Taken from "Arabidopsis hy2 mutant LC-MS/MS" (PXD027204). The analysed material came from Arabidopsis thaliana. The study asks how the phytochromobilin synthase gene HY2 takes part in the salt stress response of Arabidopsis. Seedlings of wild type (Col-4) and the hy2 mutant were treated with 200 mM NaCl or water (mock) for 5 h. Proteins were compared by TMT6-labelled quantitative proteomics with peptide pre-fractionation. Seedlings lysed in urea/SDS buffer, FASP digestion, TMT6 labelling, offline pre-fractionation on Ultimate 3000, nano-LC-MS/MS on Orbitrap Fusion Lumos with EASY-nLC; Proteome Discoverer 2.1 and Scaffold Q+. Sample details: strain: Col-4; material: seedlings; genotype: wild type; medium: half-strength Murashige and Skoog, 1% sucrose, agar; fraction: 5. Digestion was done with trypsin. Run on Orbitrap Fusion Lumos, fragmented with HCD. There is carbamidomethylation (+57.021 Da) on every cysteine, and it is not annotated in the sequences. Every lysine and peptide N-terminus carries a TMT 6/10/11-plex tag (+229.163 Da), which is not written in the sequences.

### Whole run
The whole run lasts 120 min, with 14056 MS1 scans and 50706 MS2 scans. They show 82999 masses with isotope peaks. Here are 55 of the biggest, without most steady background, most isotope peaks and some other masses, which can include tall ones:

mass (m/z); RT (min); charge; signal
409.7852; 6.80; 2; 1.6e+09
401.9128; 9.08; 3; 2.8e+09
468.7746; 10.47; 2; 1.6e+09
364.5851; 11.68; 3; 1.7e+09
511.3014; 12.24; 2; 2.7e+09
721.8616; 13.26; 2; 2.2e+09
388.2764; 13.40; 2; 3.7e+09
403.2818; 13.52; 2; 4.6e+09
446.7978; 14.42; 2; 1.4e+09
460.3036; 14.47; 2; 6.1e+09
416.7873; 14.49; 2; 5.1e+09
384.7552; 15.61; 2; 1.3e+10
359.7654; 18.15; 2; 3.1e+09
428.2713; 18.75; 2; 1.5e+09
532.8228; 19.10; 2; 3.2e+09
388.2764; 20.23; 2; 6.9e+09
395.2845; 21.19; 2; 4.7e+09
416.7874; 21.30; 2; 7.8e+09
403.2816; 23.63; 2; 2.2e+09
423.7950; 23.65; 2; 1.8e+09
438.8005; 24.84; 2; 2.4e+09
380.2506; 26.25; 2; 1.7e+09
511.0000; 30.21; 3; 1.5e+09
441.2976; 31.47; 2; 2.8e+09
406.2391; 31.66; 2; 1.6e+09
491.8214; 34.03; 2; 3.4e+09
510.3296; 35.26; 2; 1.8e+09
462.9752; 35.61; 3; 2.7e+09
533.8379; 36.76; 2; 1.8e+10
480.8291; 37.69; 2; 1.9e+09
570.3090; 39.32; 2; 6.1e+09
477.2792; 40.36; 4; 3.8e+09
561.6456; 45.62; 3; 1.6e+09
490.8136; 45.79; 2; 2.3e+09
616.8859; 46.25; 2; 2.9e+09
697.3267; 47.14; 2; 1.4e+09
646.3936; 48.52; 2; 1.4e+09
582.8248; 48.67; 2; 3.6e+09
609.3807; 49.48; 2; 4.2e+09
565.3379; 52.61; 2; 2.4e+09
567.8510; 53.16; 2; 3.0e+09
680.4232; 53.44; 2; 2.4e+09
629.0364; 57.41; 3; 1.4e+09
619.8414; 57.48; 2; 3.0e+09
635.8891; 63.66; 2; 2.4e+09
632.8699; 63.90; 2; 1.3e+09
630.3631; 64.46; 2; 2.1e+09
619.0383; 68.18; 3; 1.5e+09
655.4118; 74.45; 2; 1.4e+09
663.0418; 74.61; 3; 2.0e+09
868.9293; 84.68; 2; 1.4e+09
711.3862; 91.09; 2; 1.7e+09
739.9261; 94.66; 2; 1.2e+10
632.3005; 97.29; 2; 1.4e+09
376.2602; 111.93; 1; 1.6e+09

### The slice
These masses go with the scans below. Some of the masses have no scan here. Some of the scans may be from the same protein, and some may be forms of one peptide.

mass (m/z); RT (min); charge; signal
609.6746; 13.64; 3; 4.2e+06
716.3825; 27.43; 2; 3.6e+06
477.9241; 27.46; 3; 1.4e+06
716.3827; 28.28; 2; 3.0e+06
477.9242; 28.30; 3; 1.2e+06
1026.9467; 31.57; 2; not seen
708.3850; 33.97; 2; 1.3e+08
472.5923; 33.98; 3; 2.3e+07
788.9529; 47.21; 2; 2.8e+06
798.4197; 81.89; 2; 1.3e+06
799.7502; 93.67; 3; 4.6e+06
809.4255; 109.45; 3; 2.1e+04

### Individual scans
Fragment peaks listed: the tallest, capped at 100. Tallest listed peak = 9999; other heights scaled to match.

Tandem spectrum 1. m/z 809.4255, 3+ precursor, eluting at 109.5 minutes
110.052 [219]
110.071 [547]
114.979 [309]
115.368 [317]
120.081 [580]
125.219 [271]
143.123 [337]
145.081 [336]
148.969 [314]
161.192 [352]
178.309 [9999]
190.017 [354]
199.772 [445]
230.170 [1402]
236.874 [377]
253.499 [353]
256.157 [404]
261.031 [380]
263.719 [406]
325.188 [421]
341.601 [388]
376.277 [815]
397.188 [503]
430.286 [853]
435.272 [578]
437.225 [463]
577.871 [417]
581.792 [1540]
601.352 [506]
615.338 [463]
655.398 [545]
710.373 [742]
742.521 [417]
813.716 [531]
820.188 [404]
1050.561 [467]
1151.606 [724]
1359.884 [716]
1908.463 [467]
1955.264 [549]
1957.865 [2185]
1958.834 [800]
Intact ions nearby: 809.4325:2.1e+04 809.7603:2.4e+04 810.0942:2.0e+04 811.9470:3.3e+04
Peak assignments: no ion series assigned
Suggested sequence: none found

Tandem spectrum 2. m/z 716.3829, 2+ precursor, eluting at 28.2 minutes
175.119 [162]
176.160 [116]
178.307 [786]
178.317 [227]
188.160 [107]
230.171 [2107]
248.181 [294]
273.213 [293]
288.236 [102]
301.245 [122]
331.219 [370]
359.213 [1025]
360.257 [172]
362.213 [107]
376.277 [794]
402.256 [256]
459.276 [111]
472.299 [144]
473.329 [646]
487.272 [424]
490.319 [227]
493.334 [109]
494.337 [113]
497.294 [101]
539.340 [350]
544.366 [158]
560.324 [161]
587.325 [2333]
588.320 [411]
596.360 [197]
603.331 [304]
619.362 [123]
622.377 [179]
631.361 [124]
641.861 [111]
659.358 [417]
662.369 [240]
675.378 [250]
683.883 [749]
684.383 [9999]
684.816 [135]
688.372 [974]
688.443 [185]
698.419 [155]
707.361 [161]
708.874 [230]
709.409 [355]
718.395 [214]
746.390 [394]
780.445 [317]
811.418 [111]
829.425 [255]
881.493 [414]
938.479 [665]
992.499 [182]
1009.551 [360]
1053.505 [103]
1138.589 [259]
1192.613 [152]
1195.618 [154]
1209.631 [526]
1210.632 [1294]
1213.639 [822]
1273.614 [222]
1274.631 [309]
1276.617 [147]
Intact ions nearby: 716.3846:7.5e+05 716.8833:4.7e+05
Peak assignments: 376.277 = y1 +K, 539.340 = y2 +Y, 359.213 = b1 +E, 487.272 = b2 +Q, 588.320 = b3 +T, 659.358 = b4 +A, 746.390 = b5 +S, 622.377 = y3-CH4SO, 709.409 = y4-CH4SO, 780.445 = y5-CH4SO, 881.493 = y6-CH4SO, 1009.551 = y7-CH4SO, 829.425 = b6-CH4SO, 331.219 = a1, 459.276 = a2, 560.324 = a3, 631.361 = a4, 718.395 = a5, 684.383 = parent-CH4SO 2+, 230.171 = whole tag
Suggested sequence: EQTASM(+15.99)YK (prob. 90%)
Protein: ERBB-3 BINDING PROTEIN 1 (EBP1, Q96327)

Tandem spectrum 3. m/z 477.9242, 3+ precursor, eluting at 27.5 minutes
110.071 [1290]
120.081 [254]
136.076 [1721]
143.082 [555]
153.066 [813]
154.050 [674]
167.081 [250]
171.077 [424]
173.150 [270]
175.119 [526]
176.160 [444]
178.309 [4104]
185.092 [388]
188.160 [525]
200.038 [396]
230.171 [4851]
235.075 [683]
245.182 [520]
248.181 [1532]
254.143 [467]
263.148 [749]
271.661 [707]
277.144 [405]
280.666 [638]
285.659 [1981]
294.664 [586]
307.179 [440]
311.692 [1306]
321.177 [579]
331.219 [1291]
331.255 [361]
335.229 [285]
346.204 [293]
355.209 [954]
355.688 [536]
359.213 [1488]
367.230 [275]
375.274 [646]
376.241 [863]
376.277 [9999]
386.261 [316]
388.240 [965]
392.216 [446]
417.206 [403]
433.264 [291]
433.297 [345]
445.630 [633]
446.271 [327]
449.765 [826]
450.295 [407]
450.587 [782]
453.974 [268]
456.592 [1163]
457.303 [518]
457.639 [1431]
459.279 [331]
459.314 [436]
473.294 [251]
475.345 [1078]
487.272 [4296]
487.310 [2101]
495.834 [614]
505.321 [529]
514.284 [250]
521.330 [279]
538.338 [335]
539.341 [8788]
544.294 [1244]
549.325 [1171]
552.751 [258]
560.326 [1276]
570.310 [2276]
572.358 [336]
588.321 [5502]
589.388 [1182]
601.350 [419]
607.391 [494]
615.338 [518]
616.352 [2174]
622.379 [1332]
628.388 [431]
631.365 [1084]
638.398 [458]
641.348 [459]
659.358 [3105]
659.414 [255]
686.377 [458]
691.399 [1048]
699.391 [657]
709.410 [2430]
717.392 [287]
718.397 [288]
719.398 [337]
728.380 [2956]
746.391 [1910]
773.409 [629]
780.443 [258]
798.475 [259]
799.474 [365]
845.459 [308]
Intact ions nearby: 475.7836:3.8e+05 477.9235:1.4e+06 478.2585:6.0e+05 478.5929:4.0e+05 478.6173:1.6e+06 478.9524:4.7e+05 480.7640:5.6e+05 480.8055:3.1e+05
The same neutral mass as scan 2, in a different charge state. Recurring here: scan 2's b1, b2, b3, b4, b5, y1 and y2.
Peak assignments: 376.277 = y1 +K, 539.341 = y2 +Y, 686.377 = y3 +M(+15.99), 773.409 = y4 +S, 359.213 = b1 +E, 487.272 = b2 +Q, 588.321 = b3 +T, 659.358 = b4 +A, 746.391 = b5 +S, 521.330 = y2-H2O, 622.379 = y3-CH4SO, 709.410 = y4-CH4SO, 780.443 = y5-CH4SO, 570.310 = b3-H2O, 641.348 = b4-H2O, 728.380 = b5-H2O, 331.219 = a1, 459.279 = a2, 560.326 = a3, 631.365 = a4, 718.397 = a5, 456.592 = parent-CH4SO 3+, 235.075 = int. SM(+15.99), 136.076 = imm Y, 230.171 = whole tag
Suggested sequence: EQTASM(+15.99)YK (prob. 99%)
Protein: ERBB-3 BINDING PROTEIN 1 (EBP1, Q96327)

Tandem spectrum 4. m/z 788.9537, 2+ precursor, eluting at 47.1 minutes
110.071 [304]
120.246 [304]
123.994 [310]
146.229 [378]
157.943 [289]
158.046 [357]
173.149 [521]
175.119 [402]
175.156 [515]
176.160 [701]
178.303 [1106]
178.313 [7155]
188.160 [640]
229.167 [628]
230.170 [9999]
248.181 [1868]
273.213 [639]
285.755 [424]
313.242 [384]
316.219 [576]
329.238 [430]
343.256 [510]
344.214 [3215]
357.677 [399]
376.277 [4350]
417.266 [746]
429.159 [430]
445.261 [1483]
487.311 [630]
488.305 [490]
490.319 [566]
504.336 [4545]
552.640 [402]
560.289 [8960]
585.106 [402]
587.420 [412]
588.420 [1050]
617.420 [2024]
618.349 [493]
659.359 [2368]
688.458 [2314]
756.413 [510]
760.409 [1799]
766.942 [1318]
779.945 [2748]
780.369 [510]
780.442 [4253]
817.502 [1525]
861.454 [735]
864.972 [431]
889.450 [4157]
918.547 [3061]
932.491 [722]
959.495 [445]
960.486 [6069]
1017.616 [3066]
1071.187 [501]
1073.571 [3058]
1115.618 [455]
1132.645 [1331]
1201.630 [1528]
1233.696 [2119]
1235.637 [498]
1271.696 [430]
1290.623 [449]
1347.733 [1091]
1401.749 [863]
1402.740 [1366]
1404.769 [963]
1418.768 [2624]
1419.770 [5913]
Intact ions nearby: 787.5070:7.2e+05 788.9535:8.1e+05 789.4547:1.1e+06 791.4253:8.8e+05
Peak assignments: 376.277 = y1 +K, 504.336 = y2 +Q, 617.420 = y3 +I, 688.458 = y4 +A, 817.502 = y5 +E, 918.547 = y6 +T, 1017.616 = y7 +V, 1132.645 = y8 +D, 1233.696 = y9 +T, 344.214 = b1 +N, 445.261 = b2 +T, 560.289 = b3 +D, 659.359 = b4 +V, 760.409 = b5 +T, 889.450 = b6 +E, 960.486 = b7 +A, 1073.571 = b8 +I, 1201.630 = b9 +Q, 487.311 = y2-NH3, 1115.618 = y8-NH3, 316.219 = a1, 417.266 = a2, 861.454 = a6, 932.491 = a7, 779.945 = parent-H2O 2+, 780.442 = parent-NH3 2+, 230.170 = whole tag
Suggested sequence: NTDVTEAIQK (prob. 99%)
Protein: ERBB-3 BINDING PROTEIN 1 (EBP1, Q96327)

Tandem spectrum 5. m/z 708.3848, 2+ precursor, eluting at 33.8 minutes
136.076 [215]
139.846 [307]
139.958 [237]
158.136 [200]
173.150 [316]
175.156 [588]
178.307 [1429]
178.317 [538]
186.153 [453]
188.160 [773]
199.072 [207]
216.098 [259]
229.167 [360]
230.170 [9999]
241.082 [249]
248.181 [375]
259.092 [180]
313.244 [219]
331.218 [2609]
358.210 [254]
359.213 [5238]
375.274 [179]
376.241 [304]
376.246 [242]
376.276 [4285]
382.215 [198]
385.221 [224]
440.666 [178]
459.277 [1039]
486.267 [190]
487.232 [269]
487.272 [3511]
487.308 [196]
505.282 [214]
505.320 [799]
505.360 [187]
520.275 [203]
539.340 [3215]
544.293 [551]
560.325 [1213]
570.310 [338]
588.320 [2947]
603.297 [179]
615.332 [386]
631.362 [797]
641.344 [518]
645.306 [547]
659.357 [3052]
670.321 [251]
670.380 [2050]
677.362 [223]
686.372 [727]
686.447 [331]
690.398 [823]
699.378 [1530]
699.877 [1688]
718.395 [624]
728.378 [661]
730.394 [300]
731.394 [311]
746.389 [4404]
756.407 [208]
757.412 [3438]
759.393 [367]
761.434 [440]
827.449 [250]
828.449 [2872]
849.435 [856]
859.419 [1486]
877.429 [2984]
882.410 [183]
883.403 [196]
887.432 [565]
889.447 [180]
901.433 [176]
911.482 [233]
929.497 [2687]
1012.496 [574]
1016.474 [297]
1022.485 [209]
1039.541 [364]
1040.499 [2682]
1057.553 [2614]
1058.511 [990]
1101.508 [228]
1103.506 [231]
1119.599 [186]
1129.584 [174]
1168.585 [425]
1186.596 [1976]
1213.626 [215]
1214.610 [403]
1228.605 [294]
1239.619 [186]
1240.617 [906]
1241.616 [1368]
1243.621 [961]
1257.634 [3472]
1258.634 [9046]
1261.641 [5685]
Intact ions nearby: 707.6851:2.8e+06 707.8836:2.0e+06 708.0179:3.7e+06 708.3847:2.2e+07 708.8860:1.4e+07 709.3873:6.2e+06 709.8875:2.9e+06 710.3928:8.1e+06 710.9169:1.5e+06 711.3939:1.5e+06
Compared with scan 3, the neutral mass is about 16.00 Da lighter. Recurring here: that scan's b1, b2, b3, b4, b5, y1 and y2. Moved by the same mass: scan 3's y3 to 670.380, y4 to 757.412.
Peak assignments: 376.276 = y1 +K, 539.340 = y2 +Y, 670.380 = y3 +M, 757.412 = y4 +S, 828.449 = y5 +A, 929.497 = y6 +T, 1057.553 = y7 +Q, 359.213 = b1 +E, 487.272 = b2 +Q, 588.320 = b3 +T, 659.357 = b4 +A, 746.389 = b5 +S, 877.429 = b6 +M, 1040.499 = b7 +Y, 911.482 = y6-H2O, 1039.541 = y7-H2O, 520.275 = y7-H2O 2+, 570.310 = b3-H2O, 641.344 = b4-H2O, 728.378 = b5-H2O, 859.419 = b6-H2O, 1022.485 = b7-H2O, 331.218 = a1, 459.277 = a2, 560.325 = a3, 631.362 = a4, 718.395 = a5, 849.435 = a6, 1012.496 = a7, 699.378 = parent-H2O 2+, 699.877 = parent-NH3 2+, 136.076 = imm Y, 230.170 = whole tag
Suggested sequence: EQTASMYK (prob. 99%)
Protein: ERBB-3 BINDING PROTEIN 1 (EBP1, Q96327)

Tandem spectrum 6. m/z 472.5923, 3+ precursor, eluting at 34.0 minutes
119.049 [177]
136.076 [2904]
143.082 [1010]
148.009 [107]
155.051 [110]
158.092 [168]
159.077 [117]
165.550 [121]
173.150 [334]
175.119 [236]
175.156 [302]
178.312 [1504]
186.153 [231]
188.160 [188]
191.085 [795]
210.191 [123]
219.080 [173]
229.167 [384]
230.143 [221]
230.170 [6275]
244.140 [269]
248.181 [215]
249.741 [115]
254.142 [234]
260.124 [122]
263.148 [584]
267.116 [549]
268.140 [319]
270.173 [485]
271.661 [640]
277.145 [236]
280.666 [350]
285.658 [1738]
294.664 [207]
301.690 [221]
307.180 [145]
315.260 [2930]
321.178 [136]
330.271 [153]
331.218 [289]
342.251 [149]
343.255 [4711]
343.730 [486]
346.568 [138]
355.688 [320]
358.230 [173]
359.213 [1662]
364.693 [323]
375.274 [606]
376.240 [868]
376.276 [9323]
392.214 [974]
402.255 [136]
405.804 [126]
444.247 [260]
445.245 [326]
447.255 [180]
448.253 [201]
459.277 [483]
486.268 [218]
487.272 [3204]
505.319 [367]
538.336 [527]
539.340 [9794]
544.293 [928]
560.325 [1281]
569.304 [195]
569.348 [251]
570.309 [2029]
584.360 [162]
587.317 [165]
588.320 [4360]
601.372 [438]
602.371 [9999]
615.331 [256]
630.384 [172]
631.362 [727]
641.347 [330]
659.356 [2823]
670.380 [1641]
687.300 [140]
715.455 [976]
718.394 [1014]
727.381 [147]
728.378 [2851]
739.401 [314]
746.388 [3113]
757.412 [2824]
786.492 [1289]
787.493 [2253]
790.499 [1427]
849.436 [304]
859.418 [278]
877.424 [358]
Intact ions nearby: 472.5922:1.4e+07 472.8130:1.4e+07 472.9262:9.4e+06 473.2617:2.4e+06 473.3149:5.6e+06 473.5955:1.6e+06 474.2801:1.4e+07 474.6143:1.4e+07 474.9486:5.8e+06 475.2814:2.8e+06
The same neutral mass as scan 5, in a different charge state and at about the same time. Shared peaks include scan 5's b3, b4, b5, b6, y1, y2, y3 and y4.
Peak assignments: 376.276 = y1 +K, 539.340 = y2 +Y, 270.173 = y2 2+, 670.380 = y3 +M, 757.412 = y4 +S, 359.213 = b1 +E, 487.272 = b2 +Q, 588.320 = b3 +T, 659.356 = b4 +A, 746.388 = b5 +S, 877.424 = b6 +M, 739.401 = y4-H2O, 570.309 = b3-H2O, 641.347 = b4-H2O, 728.378 = b5-H2O, 859.418 = b6-H2O, 331.218 = a1, 459.277 = a2, 560.325 = a3, 631.362 = a4, 718.394 = a5, 849.436 = a6, 159.077 = int. AS, 191.085 = int. SM-CO, 219.080 = int. SM, 260.124 = int. TAS, 136.076 = imm Y, 230.170 = whole tag
Suggested sequence: EQTASMYK (prob. 99%)
Protein: ERBB-3 BINDING PROTEIN 1 (EBP1, Q96327)

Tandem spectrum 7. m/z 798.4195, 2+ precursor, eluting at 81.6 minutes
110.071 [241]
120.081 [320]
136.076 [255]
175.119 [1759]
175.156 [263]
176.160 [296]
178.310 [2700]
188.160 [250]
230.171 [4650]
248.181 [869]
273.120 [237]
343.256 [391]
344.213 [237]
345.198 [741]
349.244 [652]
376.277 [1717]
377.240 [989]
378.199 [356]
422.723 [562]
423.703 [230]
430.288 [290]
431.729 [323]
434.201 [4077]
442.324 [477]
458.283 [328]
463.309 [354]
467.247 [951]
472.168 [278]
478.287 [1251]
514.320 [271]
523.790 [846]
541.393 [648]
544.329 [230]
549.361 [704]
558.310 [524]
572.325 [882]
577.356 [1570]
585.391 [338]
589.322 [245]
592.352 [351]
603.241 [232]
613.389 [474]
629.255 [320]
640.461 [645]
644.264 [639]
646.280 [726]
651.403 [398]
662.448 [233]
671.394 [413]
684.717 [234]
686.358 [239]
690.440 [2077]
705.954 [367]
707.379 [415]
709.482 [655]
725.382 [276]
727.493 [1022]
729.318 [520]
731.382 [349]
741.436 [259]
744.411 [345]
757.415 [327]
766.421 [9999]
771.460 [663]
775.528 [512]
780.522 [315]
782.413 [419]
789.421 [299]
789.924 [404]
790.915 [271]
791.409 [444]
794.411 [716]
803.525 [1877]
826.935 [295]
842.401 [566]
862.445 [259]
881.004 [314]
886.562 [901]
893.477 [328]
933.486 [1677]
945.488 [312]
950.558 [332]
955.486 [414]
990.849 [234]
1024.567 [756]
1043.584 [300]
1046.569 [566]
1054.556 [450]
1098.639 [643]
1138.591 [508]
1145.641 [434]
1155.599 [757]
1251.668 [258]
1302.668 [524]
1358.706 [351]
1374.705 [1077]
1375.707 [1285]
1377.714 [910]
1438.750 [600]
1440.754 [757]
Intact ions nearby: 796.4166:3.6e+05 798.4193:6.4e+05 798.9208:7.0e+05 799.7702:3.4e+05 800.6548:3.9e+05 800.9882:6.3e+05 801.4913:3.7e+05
Peak assignments: 175.119 = y1 +R, 434.201 = y4 +GSD, 646.280 = y6 +PN(+0.98), 377.240 = b1 +F, 478.287 = b2 +T, 577.356 = b3 +V, 690.440 = b4 +L, 803.525 = b5 +L, 950.558 = b6 +M(+15.99), 273.120 = y2-NH3, 629.255 = y6-NH3, 729.318 = y7-CH4SO, 842.401 = y8-CH4SO, 955.486 = y9-CH4SO, 1054.556 = y10-CH4SO, 1155.599 = y11-CH4SO, 886.562 = b6-CH4SO, 1098.639 = b8-CH4SO, 349.244 = a1, 549.361 = a3, 662.448 = a4, 775.528 = a5, 766.421 = parent-CH4SO 2+, 789.421 = parent-H2O 2+, 472.168 = int. PN(+0.98)GSD, 120.081 = imm F, 230.171 = whole tag, 789.924 = parent-H2O 2+ 13C
Suggested sequence: FTVLLM(+15.99)PN(+0.98)GSDR (prob. 99%)
Protein: ERBB-3 BINDING PROTEIN 1 (EBP1, Q96327)

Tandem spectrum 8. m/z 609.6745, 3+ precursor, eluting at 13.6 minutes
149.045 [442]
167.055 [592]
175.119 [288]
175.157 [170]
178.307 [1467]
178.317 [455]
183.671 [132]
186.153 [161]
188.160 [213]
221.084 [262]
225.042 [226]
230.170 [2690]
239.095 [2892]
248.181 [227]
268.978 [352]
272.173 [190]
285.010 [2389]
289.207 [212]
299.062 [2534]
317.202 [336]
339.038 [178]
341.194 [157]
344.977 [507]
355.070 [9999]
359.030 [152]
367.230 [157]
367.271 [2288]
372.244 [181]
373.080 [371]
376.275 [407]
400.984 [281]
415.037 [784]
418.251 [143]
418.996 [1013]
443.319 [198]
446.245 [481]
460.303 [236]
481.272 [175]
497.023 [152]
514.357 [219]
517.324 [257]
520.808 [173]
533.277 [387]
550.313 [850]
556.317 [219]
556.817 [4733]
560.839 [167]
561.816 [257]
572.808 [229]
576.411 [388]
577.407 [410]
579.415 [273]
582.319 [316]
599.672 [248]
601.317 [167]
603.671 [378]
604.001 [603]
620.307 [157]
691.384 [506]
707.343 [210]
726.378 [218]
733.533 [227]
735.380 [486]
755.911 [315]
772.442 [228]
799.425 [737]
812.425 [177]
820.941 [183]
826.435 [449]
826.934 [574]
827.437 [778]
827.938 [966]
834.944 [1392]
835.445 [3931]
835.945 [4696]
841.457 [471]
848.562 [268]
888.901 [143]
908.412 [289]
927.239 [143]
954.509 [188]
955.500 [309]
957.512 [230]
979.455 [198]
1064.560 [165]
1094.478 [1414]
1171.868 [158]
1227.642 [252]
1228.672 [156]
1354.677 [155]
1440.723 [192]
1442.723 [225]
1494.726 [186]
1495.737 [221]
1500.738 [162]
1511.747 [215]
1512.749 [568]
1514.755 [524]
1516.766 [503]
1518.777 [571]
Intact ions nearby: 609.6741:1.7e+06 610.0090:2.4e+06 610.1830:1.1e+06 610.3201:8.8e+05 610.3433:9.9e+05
Peak assignments: 376.275 = y1 +K, 733.533 = y2 +K, 367.271 = y2 2+, 848.562 = y3 +D, 460.303 = y4 2+ +A, 517.324 = y5 2+ +N, 560.839 = y6 2+ +S, 691.384 = y9 2+ +SSS, 755.911 = y10 2+ +E, 317.202 = b1 +S, 446.245 = b2 +E, 533.277 = b3 +S, 620.307 = b4 +S, 707.343 = b5 +S, 908.412 = b7 +SN, 979.455 = b8 +A, 1094.478 = b9 +D, 726.378 = b10 2+ +K, 289.207 = a1, 418.251 = a2, 603.671 = parent-H2O 3+, 604.001 = parent-NH3 3+, 230.170 = whole tag
Suggested sequence: SESSSSNADKK (prob. 90%)
Protein: Protein MEI2-like 1 (ML1, Q8W4I9)

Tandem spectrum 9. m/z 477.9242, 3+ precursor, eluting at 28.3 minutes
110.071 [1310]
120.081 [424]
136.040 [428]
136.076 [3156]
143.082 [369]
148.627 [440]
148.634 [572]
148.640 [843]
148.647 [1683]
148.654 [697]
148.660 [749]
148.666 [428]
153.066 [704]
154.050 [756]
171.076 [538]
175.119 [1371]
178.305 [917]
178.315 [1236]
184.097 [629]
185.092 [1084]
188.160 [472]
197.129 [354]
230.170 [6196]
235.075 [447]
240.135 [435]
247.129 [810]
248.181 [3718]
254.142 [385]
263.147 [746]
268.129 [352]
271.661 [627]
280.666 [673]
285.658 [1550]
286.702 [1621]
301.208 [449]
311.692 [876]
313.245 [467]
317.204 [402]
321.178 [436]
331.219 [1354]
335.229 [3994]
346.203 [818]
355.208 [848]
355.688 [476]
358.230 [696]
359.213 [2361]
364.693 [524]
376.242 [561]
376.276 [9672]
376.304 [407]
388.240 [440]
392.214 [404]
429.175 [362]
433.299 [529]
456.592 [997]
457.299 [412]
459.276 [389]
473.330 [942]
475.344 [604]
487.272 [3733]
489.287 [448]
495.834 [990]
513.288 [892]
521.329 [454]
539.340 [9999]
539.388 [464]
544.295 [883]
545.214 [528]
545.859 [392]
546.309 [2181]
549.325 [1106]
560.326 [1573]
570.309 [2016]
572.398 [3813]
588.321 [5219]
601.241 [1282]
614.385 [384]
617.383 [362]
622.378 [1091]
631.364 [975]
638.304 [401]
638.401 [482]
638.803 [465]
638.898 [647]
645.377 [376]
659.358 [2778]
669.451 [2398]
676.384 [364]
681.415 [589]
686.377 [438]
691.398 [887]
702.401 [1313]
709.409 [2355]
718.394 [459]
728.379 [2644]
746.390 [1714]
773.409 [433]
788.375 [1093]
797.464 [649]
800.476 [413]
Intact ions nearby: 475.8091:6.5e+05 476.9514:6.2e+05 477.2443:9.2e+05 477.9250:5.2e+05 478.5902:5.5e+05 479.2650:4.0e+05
Same precursor as scan 3. Shared peaks include scan 3's b2, b3, b4, b5, y1, y2, y3 and y4.
Peak assignments: 376.276 = y1 +K, 539.340 = y2 +Y, 686.377 = y3 +M(+15.99), 773.409 = y4 +S, 359.213 = b1 +E, 487.272 = b2 +Q, 588.321 = b3 +T, 659.358 = b4 +A, 746.390 = b5 +S, 521.329 = y2-H2O, 622.378 = y3-CH4SO, 709.409 = y4-CH4SO, 570.309 = b3-H2O, 728.379 = b5-H2O, 331.219 = a1, 459.276 = a2, 560.326 = a3, 631.364 = a4, 718.394 = a5, 456.592 = parent-CH4SO 3+, 136.076 = imm Y, 230.170 = whole tag
Suggested sequence: EQTASM(+15.99)YK (prob. 99%)
Protein: ERBB-3 BINDING PROTEIN 1 (EBP1, Q96327)

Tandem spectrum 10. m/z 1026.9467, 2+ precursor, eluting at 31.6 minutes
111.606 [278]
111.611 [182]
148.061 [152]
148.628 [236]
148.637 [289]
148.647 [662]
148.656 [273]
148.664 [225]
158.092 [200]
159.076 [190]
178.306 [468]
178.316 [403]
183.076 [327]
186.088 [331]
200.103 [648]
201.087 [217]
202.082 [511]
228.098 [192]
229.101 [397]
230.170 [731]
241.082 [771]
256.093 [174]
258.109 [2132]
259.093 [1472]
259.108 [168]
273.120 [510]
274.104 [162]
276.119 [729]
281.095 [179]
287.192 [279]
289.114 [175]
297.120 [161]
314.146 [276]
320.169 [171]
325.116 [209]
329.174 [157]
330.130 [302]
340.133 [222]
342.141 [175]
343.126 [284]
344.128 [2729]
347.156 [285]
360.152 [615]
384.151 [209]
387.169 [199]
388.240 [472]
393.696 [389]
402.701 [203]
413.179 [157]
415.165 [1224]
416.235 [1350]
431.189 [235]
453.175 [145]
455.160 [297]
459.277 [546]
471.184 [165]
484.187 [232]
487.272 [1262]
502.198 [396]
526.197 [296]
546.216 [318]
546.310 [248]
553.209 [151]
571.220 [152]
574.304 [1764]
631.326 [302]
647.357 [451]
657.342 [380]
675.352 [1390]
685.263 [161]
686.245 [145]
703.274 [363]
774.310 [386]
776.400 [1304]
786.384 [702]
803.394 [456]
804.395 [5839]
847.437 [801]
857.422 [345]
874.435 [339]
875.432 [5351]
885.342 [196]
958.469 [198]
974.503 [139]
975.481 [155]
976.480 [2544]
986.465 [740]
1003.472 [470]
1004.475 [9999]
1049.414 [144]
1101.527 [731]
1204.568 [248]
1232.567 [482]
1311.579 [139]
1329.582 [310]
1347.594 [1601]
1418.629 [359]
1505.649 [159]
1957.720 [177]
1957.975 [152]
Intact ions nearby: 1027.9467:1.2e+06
Peak assignments: 148.061 = y1 +E, 276.119 = y2 +Q, 347.156 = y3 +A, 1049.414 = y10, 287.192 = b1 +G, 416.235 = b2 +E, 487.272 = b3 +A, 574.304 = b4 +S, 675.352 = b5 +T, 804.395 = b6 +E, 875.432 = b7 +A, 1004.475 = b8 +E, 1101.527 = b9 +P, 1232.567 = b10 +M, 1347.594 = b11 +D, 1418.629 = b12 +A, 258.109 = y2-H2O, 259.093 = y2-NH3, 330.130 = y3-NH3, 657.342 = b5-H2O, 786.384 = b6-H2O, 857.422 = b7-H2O, 986.465 = b8-H2O, 1329.582 = b11-H2O, 388.240 = a2, 459.277 = a3, 546.310 = a4, 647.357 = a5, 776.400 = a6, 847.437 = a7, 976.480 = a8, 1204.568 = a10, 158.092 = int. NA-CO, 159.076 = int. AS, 183.076 = int. EA-H2O, 186.088 = int. NA, 200.103 = int. AQ, 201.087 = int. EA, 202.082 = int. SN, 229.101 = int. PM, 256.093 = int. DAS-H2O, 273.120 = int. SNA, 274.104 = int. DAS, 289.114 = int. SSN, 314.146 = int. NAQ, 344.128 = int. PMD, 360.152 = int. ASSN, 415.165 = int. PMDA, 502.198 = int. PMDAS, 230.170 = whole tag
Suggested sequence: GEASTEAEPMDASSNAQE (prob. 99%)
Protein: ERBB-3 BINDING PROTEIN 1 (EBP1, Q96327)

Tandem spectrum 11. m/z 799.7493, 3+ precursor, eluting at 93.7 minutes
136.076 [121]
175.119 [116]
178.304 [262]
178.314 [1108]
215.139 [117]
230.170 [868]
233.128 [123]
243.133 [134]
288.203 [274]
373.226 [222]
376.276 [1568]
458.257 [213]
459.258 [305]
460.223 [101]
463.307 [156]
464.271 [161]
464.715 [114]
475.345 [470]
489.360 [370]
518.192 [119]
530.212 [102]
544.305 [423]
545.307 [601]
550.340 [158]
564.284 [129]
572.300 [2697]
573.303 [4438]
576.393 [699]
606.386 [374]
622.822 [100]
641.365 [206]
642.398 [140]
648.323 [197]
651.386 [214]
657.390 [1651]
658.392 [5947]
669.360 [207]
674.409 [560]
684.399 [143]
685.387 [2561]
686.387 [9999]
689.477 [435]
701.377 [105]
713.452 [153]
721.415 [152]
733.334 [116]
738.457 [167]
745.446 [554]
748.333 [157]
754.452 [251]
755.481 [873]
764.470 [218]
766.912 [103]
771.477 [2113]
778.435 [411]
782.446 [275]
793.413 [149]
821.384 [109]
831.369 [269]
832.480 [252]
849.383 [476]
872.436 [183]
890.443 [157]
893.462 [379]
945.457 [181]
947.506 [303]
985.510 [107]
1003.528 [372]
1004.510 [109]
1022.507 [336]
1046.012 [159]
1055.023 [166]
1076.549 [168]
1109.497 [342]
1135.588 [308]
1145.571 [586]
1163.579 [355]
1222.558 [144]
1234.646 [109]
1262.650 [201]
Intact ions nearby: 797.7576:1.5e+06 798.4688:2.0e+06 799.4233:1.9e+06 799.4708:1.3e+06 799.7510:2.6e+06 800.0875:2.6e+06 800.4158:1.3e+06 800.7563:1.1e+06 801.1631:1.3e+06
Peak assignments: 376.276 = y1 +K, 475.345 = y2 +V, 606.386 = y3 +M, 721.415 = y4 +D, 778.435 = y5 +G, 893.462 = y6 +D, 1022.507 = y7 +E, 1135.588 = y8 +L, 464.271 = b2 +FS, 674.409 = b4 +PL, 745.446 = b5 +A, 832.480 = b6 +S, 947.506 = b7 +D, 1076.549 = b8 +E, 1163.579 = b9 +S, 1262.650 = b10 +V, 1145.571 = b9-H2O, 1234.646 = a10, 230.170 = whole tag
Suggested sequence: FSPLASDESVLEDGDMVK (prob. 90%)
Protein: ERBB-3 BINDING PROTEIN 1 (EBP1, Q96327)

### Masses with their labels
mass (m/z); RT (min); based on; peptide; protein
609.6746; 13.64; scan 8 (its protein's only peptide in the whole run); SESSSSNADKK; ML1 (rests on one peptide)
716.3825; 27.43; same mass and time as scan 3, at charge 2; EQTASM(+15.99)YK; EBP1
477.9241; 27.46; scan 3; EQTASM(+15.99)YK; EBP1
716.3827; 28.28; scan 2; EQTASM(+15.99)YK; EBP1
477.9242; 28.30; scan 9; EQTASM(+15.99)YK; EBP1
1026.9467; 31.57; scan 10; GEASTEAEPMDASSNAQE; EBP1
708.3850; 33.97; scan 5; EQTASMYK; EBP1
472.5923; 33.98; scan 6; EQTASMYK; EBP1
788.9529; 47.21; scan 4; NTDVTEAIQK; EBP1
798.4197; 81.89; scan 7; FTVLLM(+15.99)PN(+0.98)GSDR; EBP1
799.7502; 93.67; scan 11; FSPLASDESVLEDGDMVK; EBP1
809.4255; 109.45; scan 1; no label; -

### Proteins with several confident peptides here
- Scans 2, 3, 4, 5, 6, 7, 9, 10 and 11: 5 peptides of ERBB-3 BINDING PROTEIN 1 (EBP1, Q96327). These scans cover residues 60-67, 92-109, 162-171, 318-329 and 375-392 of its 392 residues.